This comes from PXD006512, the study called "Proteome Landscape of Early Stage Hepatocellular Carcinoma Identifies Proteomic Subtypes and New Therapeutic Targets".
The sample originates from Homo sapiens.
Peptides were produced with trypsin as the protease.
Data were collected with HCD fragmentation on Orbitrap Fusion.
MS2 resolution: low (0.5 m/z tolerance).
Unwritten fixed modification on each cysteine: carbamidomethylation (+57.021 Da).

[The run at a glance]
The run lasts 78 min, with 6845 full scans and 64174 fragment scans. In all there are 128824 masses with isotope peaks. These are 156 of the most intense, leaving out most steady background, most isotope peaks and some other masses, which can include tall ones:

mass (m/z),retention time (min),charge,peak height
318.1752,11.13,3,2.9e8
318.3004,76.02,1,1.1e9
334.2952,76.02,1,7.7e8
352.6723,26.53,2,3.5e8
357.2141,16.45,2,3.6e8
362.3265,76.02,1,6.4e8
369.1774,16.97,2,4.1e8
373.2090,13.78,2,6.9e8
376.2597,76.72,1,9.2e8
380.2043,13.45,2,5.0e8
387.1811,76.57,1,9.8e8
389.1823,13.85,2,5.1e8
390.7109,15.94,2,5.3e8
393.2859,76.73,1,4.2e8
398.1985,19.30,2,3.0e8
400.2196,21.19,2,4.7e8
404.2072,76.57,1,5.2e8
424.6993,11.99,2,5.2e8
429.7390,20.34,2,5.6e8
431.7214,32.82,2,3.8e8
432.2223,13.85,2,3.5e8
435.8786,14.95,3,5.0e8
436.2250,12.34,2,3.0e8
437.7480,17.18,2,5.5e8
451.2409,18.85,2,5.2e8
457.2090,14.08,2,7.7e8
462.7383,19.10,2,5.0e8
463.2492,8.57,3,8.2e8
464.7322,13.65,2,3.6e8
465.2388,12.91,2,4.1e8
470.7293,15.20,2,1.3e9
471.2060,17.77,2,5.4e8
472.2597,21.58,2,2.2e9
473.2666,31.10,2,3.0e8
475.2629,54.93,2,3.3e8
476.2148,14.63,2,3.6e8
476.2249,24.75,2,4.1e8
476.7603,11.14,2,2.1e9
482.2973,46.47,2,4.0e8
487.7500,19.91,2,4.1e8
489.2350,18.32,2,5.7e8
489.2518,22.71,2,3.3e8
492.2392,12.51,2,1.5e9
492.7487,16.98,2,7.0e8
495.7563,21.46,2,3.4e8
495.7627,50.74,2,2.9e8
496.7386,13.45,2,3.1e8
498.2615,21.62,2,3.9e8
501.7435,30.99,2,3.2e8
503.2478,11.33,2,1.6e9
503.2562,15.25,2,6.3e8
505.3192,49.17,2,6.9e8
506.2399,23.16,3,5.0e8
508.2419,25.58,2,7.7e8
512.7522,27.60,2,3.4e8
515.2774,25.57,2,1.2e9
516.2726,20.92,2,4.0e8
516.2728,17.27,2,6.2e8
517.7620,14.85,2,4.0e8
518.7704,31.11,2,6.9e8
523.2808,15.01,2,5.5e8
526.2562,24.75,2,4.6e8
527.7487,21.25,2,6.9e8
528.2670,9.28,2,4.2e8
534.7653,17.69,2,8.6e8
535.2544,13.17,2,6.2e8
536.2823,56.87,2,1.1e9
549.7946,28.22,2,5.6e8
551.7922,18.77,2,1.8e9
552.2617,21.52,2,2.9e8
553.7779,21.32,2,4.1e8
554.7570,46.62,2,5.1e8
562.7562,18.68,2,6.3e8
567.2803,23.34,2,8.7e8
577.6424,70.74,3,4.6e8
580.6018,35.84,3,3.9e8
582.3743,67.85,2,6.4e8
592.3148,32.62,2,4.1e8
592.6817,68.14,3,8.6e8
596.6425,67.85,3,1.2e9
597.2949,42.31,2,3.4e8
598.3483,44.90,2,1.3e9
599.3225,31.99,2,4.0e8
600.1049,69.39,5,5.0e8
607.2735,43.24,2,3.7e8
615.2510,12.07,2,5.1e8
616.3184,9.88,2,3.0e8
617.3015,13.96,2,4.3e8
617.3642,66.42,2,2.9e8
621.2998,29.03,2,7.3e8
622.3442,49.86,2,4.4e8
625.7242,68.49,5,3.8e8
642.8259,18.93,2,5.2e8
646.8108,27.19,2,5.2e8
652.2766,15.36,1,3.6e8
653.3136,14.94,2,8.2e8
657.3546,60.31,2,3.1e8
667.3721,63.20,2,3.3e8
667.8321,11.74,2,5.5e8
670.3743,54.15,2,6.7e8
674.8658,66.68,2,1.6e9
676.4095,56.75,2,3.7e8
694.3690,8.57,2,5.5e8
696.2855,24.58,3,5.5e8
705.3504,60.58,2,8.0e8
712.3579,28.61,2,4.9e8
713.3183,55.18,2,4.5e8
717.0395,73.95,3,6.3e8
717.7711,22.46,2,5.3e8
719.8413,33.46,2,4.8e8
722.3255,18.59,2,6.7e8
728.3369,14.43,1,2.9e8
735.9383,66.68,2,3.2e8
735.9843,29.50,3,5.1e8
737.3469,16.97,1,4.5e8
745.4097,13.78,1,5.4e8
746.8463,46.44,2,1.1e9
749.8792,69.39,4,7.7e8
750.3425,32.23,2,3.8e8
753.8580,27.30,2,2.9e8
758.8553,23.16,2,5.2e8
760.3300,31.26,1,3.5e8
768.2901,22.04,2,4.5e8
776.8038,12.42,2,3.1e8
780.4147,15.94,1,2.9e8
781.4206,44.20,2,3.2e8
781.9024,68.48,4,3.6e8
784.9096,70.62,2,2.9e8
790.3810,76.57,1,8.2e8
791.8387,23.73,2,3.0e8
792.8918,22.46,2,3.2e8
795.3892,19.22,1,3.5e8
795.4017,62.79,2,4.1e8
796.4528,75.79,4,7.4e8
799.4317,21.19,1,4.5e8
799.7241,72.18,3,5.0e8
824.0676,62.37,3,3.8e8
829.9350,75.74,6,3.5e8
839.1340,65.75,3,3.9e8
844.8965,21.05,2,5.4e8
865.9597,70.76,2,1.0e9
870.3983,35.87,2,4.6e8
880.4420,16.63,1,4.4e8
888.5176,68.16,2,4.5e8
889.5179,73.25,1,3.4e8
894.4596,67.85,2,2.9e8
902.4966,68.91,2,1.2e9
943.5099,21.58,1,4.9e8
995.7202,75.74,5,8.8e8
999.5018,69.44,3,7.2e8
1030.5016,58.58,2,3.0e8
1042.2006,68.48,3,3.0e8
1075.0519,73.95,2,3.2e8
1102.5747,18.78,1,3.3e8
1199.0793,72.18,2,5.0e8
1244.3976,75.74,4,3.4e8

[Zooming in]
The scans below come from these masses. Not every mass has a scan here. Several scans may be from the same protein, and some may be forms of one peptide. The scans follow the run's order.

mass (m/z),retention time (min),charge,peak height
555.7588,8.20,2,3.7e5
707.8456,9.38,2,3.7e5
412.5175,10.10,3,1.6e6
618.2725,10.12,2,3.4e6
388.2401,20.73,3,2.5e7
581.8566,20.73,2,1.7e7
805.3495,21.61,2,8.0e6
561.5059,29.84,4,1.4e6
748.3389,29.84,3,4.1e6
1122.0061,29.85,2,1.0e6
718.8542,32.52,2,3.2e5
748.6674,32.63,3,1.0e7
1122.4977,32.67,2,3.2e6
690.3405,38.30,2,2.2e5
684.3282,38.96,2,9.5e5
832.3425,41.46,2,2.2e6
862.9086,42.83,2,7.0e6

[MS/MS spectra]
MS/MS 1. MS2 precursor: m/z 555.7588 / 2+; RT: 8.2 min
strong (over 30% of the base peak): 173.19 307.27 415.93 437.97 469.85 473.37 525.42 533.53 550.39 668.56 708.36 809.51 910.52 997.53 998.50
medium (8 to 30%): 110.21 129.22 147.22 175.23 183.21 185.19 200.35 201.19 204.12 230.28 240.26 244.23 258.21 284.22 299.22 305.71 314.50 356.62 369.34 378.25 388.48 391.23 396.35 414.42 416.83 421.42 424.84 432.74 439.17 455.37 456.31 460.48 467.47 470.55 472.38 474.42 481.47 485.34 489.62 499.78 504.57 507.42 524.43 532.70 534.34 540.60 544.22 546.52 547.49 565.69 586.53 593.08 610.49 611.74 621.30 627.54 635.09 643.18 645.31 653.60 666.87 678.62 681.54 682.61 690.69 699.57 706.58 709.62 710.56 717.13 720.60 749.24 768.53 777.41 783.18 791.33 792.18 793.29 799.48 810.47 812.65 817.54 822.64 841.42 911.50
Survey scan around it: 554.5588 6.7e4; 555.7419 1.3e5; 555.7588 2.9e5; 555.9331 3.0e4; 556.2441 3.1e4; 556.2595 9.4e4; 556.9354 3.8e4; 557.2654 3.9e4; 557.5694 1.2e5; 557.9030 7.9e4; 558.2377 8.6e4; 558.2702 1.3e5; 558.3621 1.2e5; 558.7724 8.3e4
Assignments: 147.22 (y1 +K), 307.27 (y2 +C), 378.25 (y3 +A), 507.42 (y4 +E), 621.30 (y5 +N), 708.36 (y6 +S), 809.51 (y7 +T), 910.52 (y8 +T), 997.53 (y9 +S), 201.19 (b2 +LS), 129.22 (y1-H2O), 183.21 (b2-H2O), 284.22 (b3-H2O), 472.38 (b5-H2O), 173.19 (a2), 810.47 (y7+i), 911.50 (y8+i), 998.50 (y9+i)
ID: LSTTSNEACK
Match confidence: very strong
From: Tetratricopeptide repeat protein 38 (TTC38, Q5R3I4)

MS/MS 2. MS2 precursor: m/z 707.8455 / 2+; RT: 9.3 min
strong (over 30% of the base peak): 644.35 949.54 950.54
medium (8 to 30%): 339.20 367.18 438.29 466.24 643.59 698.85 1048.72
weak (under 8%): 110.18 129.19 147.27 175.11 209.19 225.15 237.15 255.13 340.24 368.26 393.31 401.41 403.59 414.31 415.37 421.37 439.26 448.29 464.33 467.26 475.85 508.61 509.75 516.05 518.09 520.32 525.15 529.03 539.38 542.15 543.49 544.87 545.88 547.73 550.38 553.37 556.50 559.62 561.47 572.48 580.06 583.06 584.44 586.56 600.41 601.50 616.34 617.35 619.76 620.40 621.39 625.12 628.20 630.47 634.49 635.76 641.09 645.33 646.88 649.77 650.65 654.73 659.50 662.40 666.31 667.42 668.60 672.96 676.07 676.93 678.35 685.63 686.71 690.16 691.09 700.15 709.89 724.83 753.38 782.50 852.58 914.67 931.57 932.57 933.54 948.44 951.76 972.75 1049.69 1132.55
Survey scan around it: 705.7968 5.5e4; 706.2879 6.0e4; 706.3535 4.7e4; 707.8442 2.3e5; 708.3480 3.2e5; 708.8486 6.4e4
Assignments: 175.11 (y1 +R), 666.31 (y5), 753.38 (y6 +S), 949.54 (y8 +PV), 1048.72 (y9 +V), 367.18 (b4), 466.24 (b5 +V), 662.40 (b7 +PV), 931.57 (y8-H2O), 932.57 (y8-NH3), 448.29 (b5-H2O), 644.35 (b7-H2O), 339.20 (a4), 438.29 (a5), 698.85 (prec-H2O(2+)), 110.18 (imm. H), 368.26 (b4+i), 467.26 (b5+i), 645.33 (b7-H2O+i), 933.54 (y8-NH3+i), 950.54 (y8+i), 1049.69 (y9+i)
ID: GGDHVPVSHEQPR
Match confidence: very strong
From: Solute carrier family 38 member 10 (SLC38A10, Q9HBR0)

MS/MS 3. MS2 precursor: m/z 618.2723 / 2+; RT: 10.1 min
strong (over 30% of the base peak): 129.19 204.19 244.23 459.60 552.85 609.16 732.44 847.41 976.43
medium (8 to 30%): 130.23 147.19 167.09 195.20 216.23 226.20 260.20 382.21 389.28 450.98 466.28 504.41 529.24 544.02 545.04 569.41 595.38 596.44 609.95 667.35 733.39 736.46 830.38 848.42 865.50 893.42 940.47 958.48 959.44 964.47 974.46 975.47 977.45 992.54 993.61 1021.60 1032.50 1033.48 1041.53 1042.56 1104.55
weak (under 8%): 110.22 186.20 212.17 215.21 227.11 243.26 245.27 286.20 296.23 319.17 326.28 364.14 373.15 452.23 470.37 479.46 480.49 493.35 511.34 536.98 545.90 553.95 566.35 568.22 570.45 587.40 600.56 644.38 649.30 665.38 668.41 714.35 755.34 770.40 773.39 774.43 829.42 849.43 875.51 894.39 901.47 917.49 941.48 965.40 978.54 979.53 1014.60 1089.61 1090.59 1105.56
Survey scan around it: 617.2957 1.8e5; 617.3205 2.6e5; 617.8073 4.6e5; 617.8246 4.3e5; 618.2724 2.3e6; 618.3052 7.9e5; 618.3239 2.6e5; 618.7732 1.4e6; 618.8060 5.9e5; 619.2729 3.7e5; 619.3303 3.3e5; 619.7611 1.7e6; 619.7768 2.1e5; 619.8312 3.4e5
Assignments: 147.19 (y1 +K), 204.19 (y2 +G), 319.17 (y3 +D), 466.28 (y4 +F), 595.38 (y5 +E), 732.44 (y6 +H), 847.41 (y7 +N(+0.98)), 976.43 (y8 +E), 1104.55 (y9 +K), 552.85 (y9(2+)), 260.20 (b2 +MK), 389.28 (b3 +E), 504.41 (b4 +N(+0.98)), 770.40 (b6 +HE), 917.49 (b7 +F), 459.60 (b7(2+)), 1032.50 (b8 +D), 1089.61 (b9 +G), 129.19 (y1-H2O), 186.20 (y2-H2O), 714.35 (y6-H2O), 829.42 (y7-H2O), 830.38 (y7-NH3), 958.48 (y8-H2O), 243.26 (b2-NH3), 609.16 (prec-H2O(2+)), 110.22 (imm. H), 596.44 (y5+i), 733.39 (y6+i), 848.42 (y7+i), 977.45 (y8+i), 1033.48 (b8+i), 1105.56 (y9+i)
ID: MKEN(+0.98)HEFDGK
Match confidence: very strong
From: Long-chain fatty acid transport protein 2 (SLC27A2, O14975)

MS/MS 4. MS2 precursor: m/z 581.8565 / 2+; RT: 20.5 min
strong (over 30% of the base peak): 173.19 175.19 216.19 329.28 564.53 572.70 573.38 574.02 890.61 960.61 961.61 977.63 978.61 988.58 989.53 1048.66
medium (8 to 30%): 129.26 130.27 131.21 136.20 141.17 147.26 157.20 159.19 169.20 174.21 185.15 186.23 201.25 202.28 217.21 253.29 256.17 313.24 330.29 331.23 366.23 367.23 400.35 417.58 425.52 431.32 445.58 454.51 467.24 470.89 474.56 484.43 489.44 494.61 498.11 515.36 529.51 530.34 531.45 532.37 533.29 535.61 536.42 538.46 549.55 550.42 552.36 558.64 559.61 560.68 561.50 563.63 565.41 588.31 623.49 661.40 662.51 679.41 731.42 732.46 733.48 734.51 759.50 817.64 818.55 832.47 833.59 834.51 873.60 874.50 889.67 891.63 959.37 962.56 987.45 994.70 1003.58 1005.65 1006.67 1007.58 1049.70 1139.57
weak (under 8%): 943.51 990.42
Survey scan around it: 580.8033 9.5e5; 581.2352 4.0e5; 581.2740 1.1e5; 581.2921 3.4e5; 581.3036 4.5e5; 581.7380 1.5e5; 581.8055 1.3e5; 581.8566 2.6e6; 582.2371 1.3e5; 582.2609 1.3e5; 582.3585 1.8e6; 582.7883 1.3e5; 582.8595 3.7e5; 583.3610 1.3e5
Assignments: 175.19 (y1 +R), 484.43 (y4 +PIV), 454.51 (y8(2+)), 994.70 (y9 +S), 498.11 (y9(2+)), 169.20 (b2 +PA), 256.17 (b3 +S), 313.24 (b4 +G), 679.41 (b7 +PIR), 889.67 (b9 +PI), 988.58 (b10 +V), 157.20 (y1-H2O), 661.40 (b7-H2O), 662.51 (b7-NH3), 759.50 (b8-NH3), 141.17 (a2), 572.70 (prec-H2O(2+)), 989.53 (b10+i)
ID: PASGPIRPIVR
Match confidence: strong
From: Large ribosomal subunit protein eL13 (RPL13, P26373)

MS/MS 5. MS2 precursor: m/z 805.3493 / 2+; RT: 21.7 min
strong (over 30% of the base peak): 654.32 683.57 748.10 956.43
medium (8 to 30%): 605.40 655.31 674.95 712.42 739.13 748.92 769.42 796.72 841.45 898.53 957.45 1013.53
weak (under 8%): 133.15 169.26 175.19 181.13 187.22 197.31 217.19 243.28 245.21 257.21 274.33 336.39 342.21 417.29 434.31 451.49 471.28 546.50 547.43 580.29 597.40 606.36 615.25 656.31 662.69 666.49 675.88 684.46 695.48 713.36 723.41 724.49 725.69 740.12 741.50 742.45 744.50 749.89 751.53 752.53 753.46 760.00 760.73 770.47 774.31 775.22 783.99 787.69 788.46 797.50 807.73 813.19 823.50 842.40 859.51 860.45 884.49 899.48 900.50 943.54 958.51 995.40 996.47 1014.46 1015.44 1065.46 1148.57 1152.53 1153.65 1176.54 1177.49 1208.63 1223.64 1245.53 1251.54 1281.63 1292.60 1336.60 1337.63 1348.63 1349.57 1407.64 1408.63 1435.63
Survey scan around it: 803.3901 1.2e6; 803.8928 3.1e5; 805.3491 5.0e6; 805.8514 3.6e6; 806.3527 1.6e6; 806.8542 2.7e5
Assignments: 175.19 (y1 +R), 274.33 (y2 +V), 434.31 (y3 +C), 654.32 (y5 +GY), 769.42 (y6 +N(+0.98)), 898.53 (y7 +E), 683.57 (y11(2+)), 748.10 (y12(2+) +E), 245.21 (b2 +DE), 342.21 (b3 +P), 712.42 (b6 +VRD), 841.45 (b7 +E), 956.43 (b8 +N(+0.98)), 1176.54 (b10 +GY), 1336.60 (b11 +C), 1435.63 (b12 +V), 257.21 (y2-NH3), 417.29 (y3-NH3), 1152.53 (y9-NH3), 1251.54 (y10-NH3), 1348.63 (y11-NH3), 739.13 (y12-H2O(2+)), 217.19 (a2), 1407.64 (a12), 1013.53 (y8 or b9), 796.72 (prec-H2O(2+)), 655.31 (y5+i), 713.36 (b6+i), 770.47 (y6+i), 842.40 (b7+i), 899.48 (y7+i), 957.45 (b8+i), 1153.65 (y9-NH3+i), 1177.49 (b10+i), 1337.63 (b11+i), 1349.57 (y11-NH3+i)
ID: DEPVRDEN(+0.98)GYCVR
Match confidence: very strong
From: Long-chain fatty acid transport protein 2 (SLC27A2, O14975)

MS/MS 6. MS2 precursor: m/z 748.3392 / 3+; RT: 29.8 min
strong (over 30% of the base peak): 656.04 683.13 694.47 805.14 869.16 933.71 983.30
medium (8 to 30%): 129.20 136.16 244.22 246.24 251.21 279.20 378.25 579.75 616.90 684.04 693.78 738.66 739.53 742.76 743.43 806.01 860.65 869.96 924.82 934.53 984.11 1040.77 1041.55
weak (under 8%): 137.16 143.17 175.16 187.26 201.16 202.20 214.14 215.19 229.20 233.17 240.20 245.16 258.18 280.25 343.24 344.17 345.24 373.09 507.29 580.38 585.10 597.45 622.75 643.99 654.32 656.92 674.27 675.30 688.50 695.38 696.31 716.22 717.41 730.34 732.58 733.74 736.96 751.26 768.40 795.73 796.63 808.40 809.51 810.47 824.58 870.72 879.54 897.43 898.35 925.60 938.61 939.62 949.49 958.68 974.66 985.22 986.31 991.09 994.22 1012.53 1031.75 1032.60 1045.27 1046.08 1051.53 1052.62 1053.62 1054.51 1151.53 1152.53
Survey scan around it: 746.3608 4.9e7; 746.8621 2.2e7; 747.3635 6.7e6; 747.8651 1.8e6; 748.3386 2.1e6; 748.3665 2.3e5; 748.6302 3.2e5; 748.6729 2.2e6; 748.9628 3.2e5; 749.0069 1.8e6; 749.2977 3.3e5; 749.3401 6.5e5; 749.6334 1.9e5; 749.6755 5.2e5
Compared with scan 5, this peptide measures about 633.31 Da heavier. Shared peaks include scan 5's y1, y5 and y11(2+).
Assignments: 175.16 (y1 +R), 654.32 (y5), 768.40 (y6 +N), 897.43 (y7 +E), 1012.53 (y8 +D), 683.13 (y11(2+) +PVR), 805.14 (y13(2+) +DE), 869.16 (y14(2+) +K), 579.75 (y14(3+)), 933.71 (y15(2+) +E), 983.30 (y16(2+) +V), 656.04 (y16(3+)), 1040.77 (y17(2+) +D), 694.47 (y17(3+)), 279.20 (b2 +YD), 378.25 (b3 +V), 507.29 (b4 +E), 251.21 (a2), 738.66 (b12(2+) or y12-H2O(2+)), 742.76 (prec-H2O(3+)), 136.16 (imm. Y), 898.35 (y7+i)
ID: YDVEKDEPVRDENGYCVR
Match confidence: very strong
From: Long-chain fatty acid transport protein 2 (SLC27A2, O14975)

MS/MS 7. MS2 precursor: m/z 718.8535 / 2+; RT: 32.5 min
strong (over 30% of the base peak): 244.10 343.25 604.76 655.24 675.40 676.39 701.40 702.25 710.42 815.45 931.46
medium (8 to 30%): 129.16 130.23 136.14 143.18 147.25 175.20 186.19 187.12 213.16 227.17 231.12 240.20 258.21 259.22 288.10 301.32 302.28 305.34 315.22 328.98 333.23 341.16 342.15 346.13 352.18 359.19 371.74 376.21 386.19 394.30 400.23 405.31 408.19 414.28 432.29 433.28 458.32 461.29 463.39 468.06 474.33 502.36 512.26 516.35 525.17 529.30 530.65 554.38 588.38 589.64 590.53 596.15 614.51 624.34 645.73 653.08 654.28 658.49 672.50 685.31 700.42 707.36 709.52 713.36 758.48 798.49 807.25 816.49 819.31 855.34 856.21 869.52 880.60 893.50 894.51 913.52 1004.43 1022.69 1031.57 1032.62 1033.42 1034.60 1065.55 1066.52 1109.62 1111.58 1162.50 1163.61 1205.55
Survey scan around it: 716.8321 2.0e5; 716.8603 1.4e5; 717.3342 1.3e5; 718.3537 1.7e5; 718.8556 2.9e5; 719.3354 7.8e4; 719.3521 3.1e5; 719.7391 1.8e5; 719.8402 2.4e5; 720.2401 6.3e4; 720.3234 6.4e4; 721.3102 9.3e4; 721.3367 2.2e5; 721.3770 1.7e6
Assignments: 147.25 (y1 +K), 525.17 (y4 +VE(+21.98)Q), 710.42 (y6 +QG), 880.60 (y8 +GL), 1065.55 (y10 +GQ), 855.34 (b8), 1162.50 (b11 +GVE(+21.98)), 231.12 (a2), 529.30 (a5)
ID: EELGQGLQGVEQK and a sodium ion in place of a proton (+21.982 Da), position not fixed by the fragments
Match confidence: weak
From: Cytoskeleton-associated protein 4 (CKAP4, Q07065), if the peptide is right

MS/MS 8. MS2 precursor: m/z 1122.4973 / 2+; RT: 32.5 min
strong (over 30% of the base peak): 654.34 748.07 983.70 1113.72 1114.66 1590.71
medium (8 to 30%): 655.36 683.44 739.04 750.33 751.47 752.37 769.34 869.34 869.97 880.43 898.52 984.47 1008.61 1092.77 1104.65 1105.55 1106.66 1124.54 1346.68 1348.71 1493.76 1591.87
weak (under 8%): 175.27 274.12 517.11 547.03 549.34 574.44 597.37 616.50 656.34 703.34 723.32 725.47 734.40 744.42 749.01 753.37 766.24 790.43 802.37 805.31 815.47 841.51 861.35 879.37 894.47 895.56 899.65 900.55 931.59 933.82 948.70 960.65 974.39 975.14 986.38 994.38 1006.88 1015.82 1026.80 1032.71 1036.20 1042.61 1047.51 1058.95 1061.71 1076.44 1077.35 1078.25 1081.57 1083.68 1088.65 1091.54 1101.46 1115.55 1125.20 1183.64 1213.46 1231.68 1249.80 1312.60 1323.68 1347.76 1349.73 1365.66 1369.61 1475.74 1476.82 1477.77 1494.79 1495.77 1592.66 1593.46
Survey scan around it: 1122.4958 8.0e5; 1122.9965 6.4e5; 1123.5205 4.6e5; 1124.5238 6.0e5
Relative to scan 6, the neutral mass is about 0.98 Da heavier. Shared peaks include scan 6's y1, y5, y11(2+), y14(2+) and y16(2+).
Assignments: 175.27 (y1 +R), 274.12 (y2 +V), 597.37 (y4 +YC), 654.34 (y5 +G), 769.34 (y6 +N(+0.98)), 898.52 (y7 +E), 1365.66 (y11), 683.44 (y11(2+)), 748.07 (y12(2+) +E), 869.34 (y14(2+) +KD), 983.70 (y16(2+) +VE), 750.33 (b6), 879.37 (b7 +E), 1231.68 (b10 +PVR), 1346.68 (b11 +D), 1475.74 (b12 +E), 1590.71 (b13 +N(+0.98)), 880.43 (y7-H2O), 1348.71 (y11-NH3), 739.04 (y12-H2O(2+)), 861.35 (b7-H2O), 1047.51 (a9), 1113.72 (prec-H2O(2+)), 655.36 (y5+i), 899.65 (y7+i), 1347.76 (b11+i), 1349.73 (y11-NH3+i), 1476.82 (b12+i), 1591.87 (b13+i)
ID: YDVEKDEPVRDEN(+0.98)GYCVR
Match confidence: very strong
From: Long-chain fatty acid transport protein 2 (SLC27A2, O14975)

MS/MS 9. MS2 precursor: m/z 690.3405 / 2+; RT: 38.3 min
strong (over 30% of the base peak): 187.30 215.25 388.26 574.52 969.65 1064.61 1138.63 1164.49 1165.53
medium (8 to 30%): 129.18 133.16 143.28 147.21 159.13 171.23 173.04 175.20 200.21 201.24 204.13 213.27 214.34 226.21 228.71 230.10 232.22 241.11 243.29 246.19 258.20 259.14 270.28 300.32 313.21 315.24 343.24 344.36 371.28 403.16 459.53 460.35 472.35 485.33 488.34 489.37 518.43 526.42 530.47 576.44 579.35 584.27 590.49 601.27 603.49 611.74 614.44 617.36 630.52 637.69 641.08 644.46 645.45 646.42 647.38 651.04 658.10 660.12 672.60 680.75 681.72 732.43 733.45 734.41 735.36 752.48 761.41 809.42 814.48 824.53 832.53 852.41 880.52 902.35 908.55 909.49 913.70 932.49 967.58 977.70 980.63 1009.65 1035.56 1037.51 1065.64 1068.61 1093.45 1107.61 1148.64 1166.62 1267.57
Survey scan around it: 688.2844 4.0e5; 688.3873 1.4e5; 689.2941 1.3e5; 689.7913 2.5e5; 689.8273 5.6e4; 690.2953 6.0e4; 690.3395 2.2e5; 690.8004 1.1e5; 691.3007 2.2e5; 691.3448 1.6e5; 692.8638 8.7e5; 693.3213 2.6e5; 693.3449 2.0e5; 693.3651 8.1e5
Assignments: 147.21 (y1 +K), 246.19 (y2 +V), 579.35 (y5 +MDS), 809.42 (y7 +TE), 908.55 (y8 +V), 1037.51 (y9 +E), 1165.53 (y10 +Q), 215.25 (b2 +TL), 343.24 (b3 +Q), 472.35 (b4 +E), 932.49 (b8), 129.18 (y1-H2O), 574.52 (y10-H2O(2+)), 187.30 (a2), 315.24 (a3 or y3-H2O), 1166.62 (y10+i)
ID: TLQEVTEMDSVK
Match confidence: very strong
From: Epiplakin (EPPK1, P58107)

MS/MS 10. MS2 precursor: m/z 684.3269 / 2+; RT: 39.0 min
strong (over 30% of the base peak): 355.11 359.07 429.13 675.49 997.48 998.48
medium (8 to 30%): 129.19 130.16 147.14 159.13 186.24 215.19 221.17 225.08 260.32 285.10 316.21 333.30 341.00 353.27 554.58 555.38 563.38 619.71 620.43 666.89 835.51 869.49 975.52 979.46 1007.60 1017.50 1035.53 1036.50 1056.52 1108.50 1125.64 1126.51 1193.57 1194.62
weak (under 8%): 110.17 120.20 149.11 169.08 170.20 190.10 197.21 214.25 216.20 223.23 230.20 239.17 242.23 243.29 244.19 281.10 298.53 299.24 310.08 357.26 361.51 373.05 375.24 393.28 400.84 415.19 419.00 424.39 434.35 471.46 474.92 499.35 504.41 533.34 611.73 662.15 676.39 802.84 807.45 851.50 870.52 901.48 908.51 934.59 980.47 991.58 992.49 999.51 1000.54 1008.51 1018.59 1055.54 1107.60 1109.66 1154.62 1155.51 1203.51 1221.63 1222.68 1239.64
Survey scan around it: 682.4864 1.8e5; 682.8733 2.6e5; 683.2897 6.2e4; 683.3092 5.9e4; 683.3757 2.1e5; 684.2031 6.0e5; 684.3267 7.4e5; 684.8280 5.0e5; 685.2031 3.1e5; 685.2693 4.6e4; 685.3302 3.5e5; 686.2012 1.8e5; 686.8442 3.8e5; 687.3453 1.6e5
Assignments: 147.14 (y1 +K), 333.30 (y2 +W), 434.35 (y3 +T), 533.34 (y4 +V), 997.48 (y8), 499.35 (y8(2+)), 1125.64 (y9 +Q), 563.38 (y9(2+)), 555.38 (b5), 835.51 (b7 +E(+21.98)E), 934.59 (b8 +V), 1035.53 (b9 +T), 129.19 (y1-H2O), 316.21 (y2-NH3), 979.46 (y8-H2O), 1107.60 (y9-H2O), 1108.50 (y9-NH3), 225.08 (b2-H2O), 353.27 (b3-H2O), 1017.50 (b9-H2O), 1203.51 (b10-H2O), 215.19 (a2), 807.45 (a7), 1193.57 (a10), 675.49 (prec-H2O(2+)), 159.13 (imm. W), 998.48 (y8+i), 1036.50 (b9+i), 1109.66 (y9-NH3+i)
ID: ELQPSEEVTWK with a sodium ion in place of a proton (+21.982 Da); the site is not settled
Match confidence: strong
From: NADH dehydrogenase [ubiquinone] 1 beta subcomplex subunit 1 (NDUFB1, O75438)

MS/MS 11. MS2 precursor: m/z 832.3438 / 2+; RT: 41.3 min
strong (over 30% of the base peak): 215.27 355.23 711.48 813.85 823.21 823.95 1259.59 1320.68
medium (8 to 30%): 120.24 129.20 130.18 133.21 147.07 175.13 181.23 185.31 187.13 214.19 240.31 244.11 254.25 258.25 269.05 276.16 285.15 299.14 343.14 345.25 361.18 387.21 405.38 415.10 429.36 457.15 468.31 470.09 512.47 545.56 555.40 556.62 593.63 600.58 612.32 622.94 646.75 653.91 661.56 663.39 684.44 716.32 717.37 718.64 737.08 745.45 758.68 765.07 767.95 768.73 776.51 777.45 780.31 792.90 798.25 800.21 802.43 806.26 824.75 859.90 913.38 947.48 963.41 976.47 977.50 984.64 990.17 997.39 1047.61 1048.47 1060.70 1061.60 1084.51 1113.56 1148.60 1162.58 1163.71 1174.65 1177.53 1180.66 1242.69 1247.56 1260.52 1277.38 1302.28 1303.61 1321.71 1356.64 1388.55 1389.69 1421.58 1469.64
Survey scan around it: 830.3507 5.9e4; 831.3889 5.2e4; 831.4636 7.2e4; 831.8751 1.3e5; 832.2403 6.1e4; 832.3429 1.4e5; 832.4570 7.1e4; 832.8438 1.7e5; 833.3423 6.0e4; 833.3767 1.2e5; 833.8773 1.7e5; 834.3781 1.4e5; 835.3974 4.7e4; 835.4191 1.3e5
Assignments: 147.07 (y1 +K), 276.16 (y2 +E), 405.38 (y3 +E), 1148.60 (y9), 1277.38 (y10 +E), 1421.58 (y12 +GS), 711.48 (y12(2+)), 767.95 (y13(2+) +L), 387.21 (b4), 997.39 (b9), 1259.59 (b11 +FD), 1388.55 (b12 +E), 129.20 (y1-H2O), 215.27 (a2), 823.21 (prec-H2O(2+)), 120.24 (imm. F), 1260.52 (b11+i), 1389.69 (b12+i)
ID: ELGSECGIEFDEEK with a sodium ion in place of a proton (+21.982 Da) (unlocalised)
Match confidence: weak
From: Dolichyl-diphosphooligosaccharide--protein glycosyltransferase 48 kDa subunit (DDOST, P39656), if the peptide is right

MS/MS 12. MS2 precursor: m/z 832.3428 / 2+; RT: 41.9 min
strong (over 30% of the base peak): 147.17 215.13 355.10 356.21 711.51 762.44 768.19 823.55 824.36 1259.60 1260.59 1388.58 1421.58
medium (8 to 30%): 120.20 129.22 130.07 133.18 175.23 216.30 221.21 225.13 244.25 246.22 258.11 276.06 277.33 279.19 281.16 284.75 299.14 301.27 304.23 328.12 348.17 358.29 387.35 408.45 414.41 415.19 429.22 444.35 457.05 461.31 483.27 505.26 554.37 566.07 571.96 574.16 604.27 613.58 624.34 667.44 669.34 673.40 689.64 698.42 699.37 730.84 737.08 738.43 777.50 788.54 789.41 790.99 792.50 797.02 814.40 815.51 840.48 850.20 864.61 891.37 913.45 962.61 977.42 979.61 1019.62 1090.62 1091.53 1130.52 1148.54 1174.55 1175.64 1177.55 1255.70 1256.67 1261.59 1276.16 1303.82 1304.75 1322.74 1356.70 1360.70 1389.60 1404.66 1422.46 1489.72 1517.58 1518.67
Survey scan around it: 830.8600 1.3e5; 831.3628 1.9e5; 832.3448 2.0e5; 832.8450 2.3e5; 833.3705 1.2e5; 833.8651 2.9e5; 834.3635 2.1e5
Assignments: no assignments
ID: none found

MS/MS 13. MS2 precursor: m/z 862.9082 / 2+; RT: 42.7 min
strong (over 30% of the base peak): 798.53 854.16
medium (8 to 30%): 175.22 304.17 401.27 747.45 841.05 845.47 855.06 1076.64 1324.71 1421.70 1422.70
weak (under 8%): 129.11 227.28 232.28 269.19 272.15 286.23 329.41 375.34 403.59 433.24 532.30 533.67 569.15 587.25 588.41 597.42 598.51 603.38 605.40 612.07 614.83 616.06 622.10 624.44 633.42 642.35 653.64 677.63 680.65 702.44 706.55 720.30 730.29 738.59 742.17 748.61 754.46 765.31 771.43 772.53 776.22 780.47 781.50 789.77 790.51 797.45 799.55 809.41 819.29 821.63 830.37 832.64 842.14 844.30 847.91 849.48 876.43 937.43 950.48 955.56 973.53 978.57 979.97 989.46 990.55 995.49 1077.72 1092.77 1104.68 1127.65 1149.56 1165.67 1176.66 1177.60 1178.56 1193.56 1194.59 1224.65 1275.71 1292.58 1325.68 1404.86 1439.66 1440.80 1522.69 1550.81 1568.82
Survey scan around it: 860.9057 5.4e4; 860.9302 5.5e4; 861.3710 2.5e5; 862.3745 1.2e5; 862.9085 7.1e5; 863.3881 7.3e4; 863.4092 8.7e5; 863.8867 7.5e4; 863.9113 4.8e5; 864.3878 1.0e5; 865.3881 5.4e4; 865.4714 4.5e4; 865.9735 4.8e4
Assignments: 175.22 (y1 +R), 304.17 (y2 +E), 433.24 (y3 +E), 532.30 (y4 +V), 633.42 (y5 +T), 747.45 (y6 +N), 876.43 (y7 +E), 1076.64 (y9 +SL), 1177.60 (y10 +T), 1324.71 (y11 +F), 1439.66 (y12 +D), 798.53 (y13(2+) +R), 401.27 (b3 +ERD), 849.48 (b7), 978.57 (b8 +E), 1193.56 (b10 +NT), 1421.70 (b12 +VE), 1550.81 (b13 +E), 269.19 (b2-NH3), 1176.66 (b10-NH3), 1275.71 (b11-NH3), 950.48 (a8), 854.16 (prec-H2O(2+)), 748.61 (y6+i), 1077.72 (y9+i), 1178.56 (y10+i), 1325.68 (y11+i), 1440.80 (y12+i)
ID: ERDFTSLENTVEER
Match confidence: very strong
From: Cytoskeleton-associated protein 4 (CKAP4, Q07065)

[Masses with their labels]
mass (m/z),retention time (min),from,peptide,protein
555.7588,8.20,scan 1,LSTTSNEACK,TTC38
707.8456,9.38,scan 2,GGDHVPVSHEQPR,SLC38A10
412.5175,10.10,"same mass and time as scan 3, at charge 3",MKEN(+0.98)HEFDGK,SLC27A2
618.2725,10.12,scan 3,MKEN(+0.98)HEFDGK,SLC27A2
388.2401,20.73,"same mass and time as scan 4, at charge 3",PASGPIRPIVR,RPL13
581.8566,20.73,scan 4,PASGPIRPIVR,RPL13
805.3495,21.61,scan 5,DEPVRDEN(+0.98)GYCVR,SLC27A2
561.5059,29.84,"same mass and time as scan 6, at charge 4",YDVEKDEPVRDENGYCVR,SLC27A2
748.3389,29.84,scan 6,YDVEKDEPVRDENGYCVR,SLC27A2
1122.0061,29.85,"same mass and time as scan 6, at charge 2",YDVEKDEPVRDENGYCVR,SLC27A2
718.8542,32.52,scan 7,"EELGQGLQGVEQK, carrying a sodium ion in place of a proton (+21.982 Da) at an undetermined site (only a guess)","CKAP4, if the peptide is right"
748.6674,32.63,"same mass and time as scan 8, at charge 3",YDVEKDEPVRDEN(+0.98)GYCVR,SLC27A2
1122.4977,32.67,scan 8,YDVEKDEPVRDEN(+0.98)GYCVR,SLC27A2
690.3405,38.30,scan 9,TLQEVTEMDSVK,EPPK1
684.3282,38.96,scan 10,"ELQPSEEVTWK plus a sodium ion in place of a proton (+21.982 Da), site not determined",NDUFB1
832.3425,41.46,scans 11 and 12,ELGSECGIEFDEEK with a sodium ion in place of a proton (+21.982 Da); the site is not settled (uncertain),"DDOST, if the peptide is right"
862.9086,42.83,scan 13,ERDFTSLENTVEER,CKAP4

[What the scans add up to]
- Scans 3, 5, 6 and 8: 3 peptides of Long-chain fatty acid transport protein 2 (SLC27A2, O14975). These scans cover residues 399-416 and 531-540 of its 620 residues.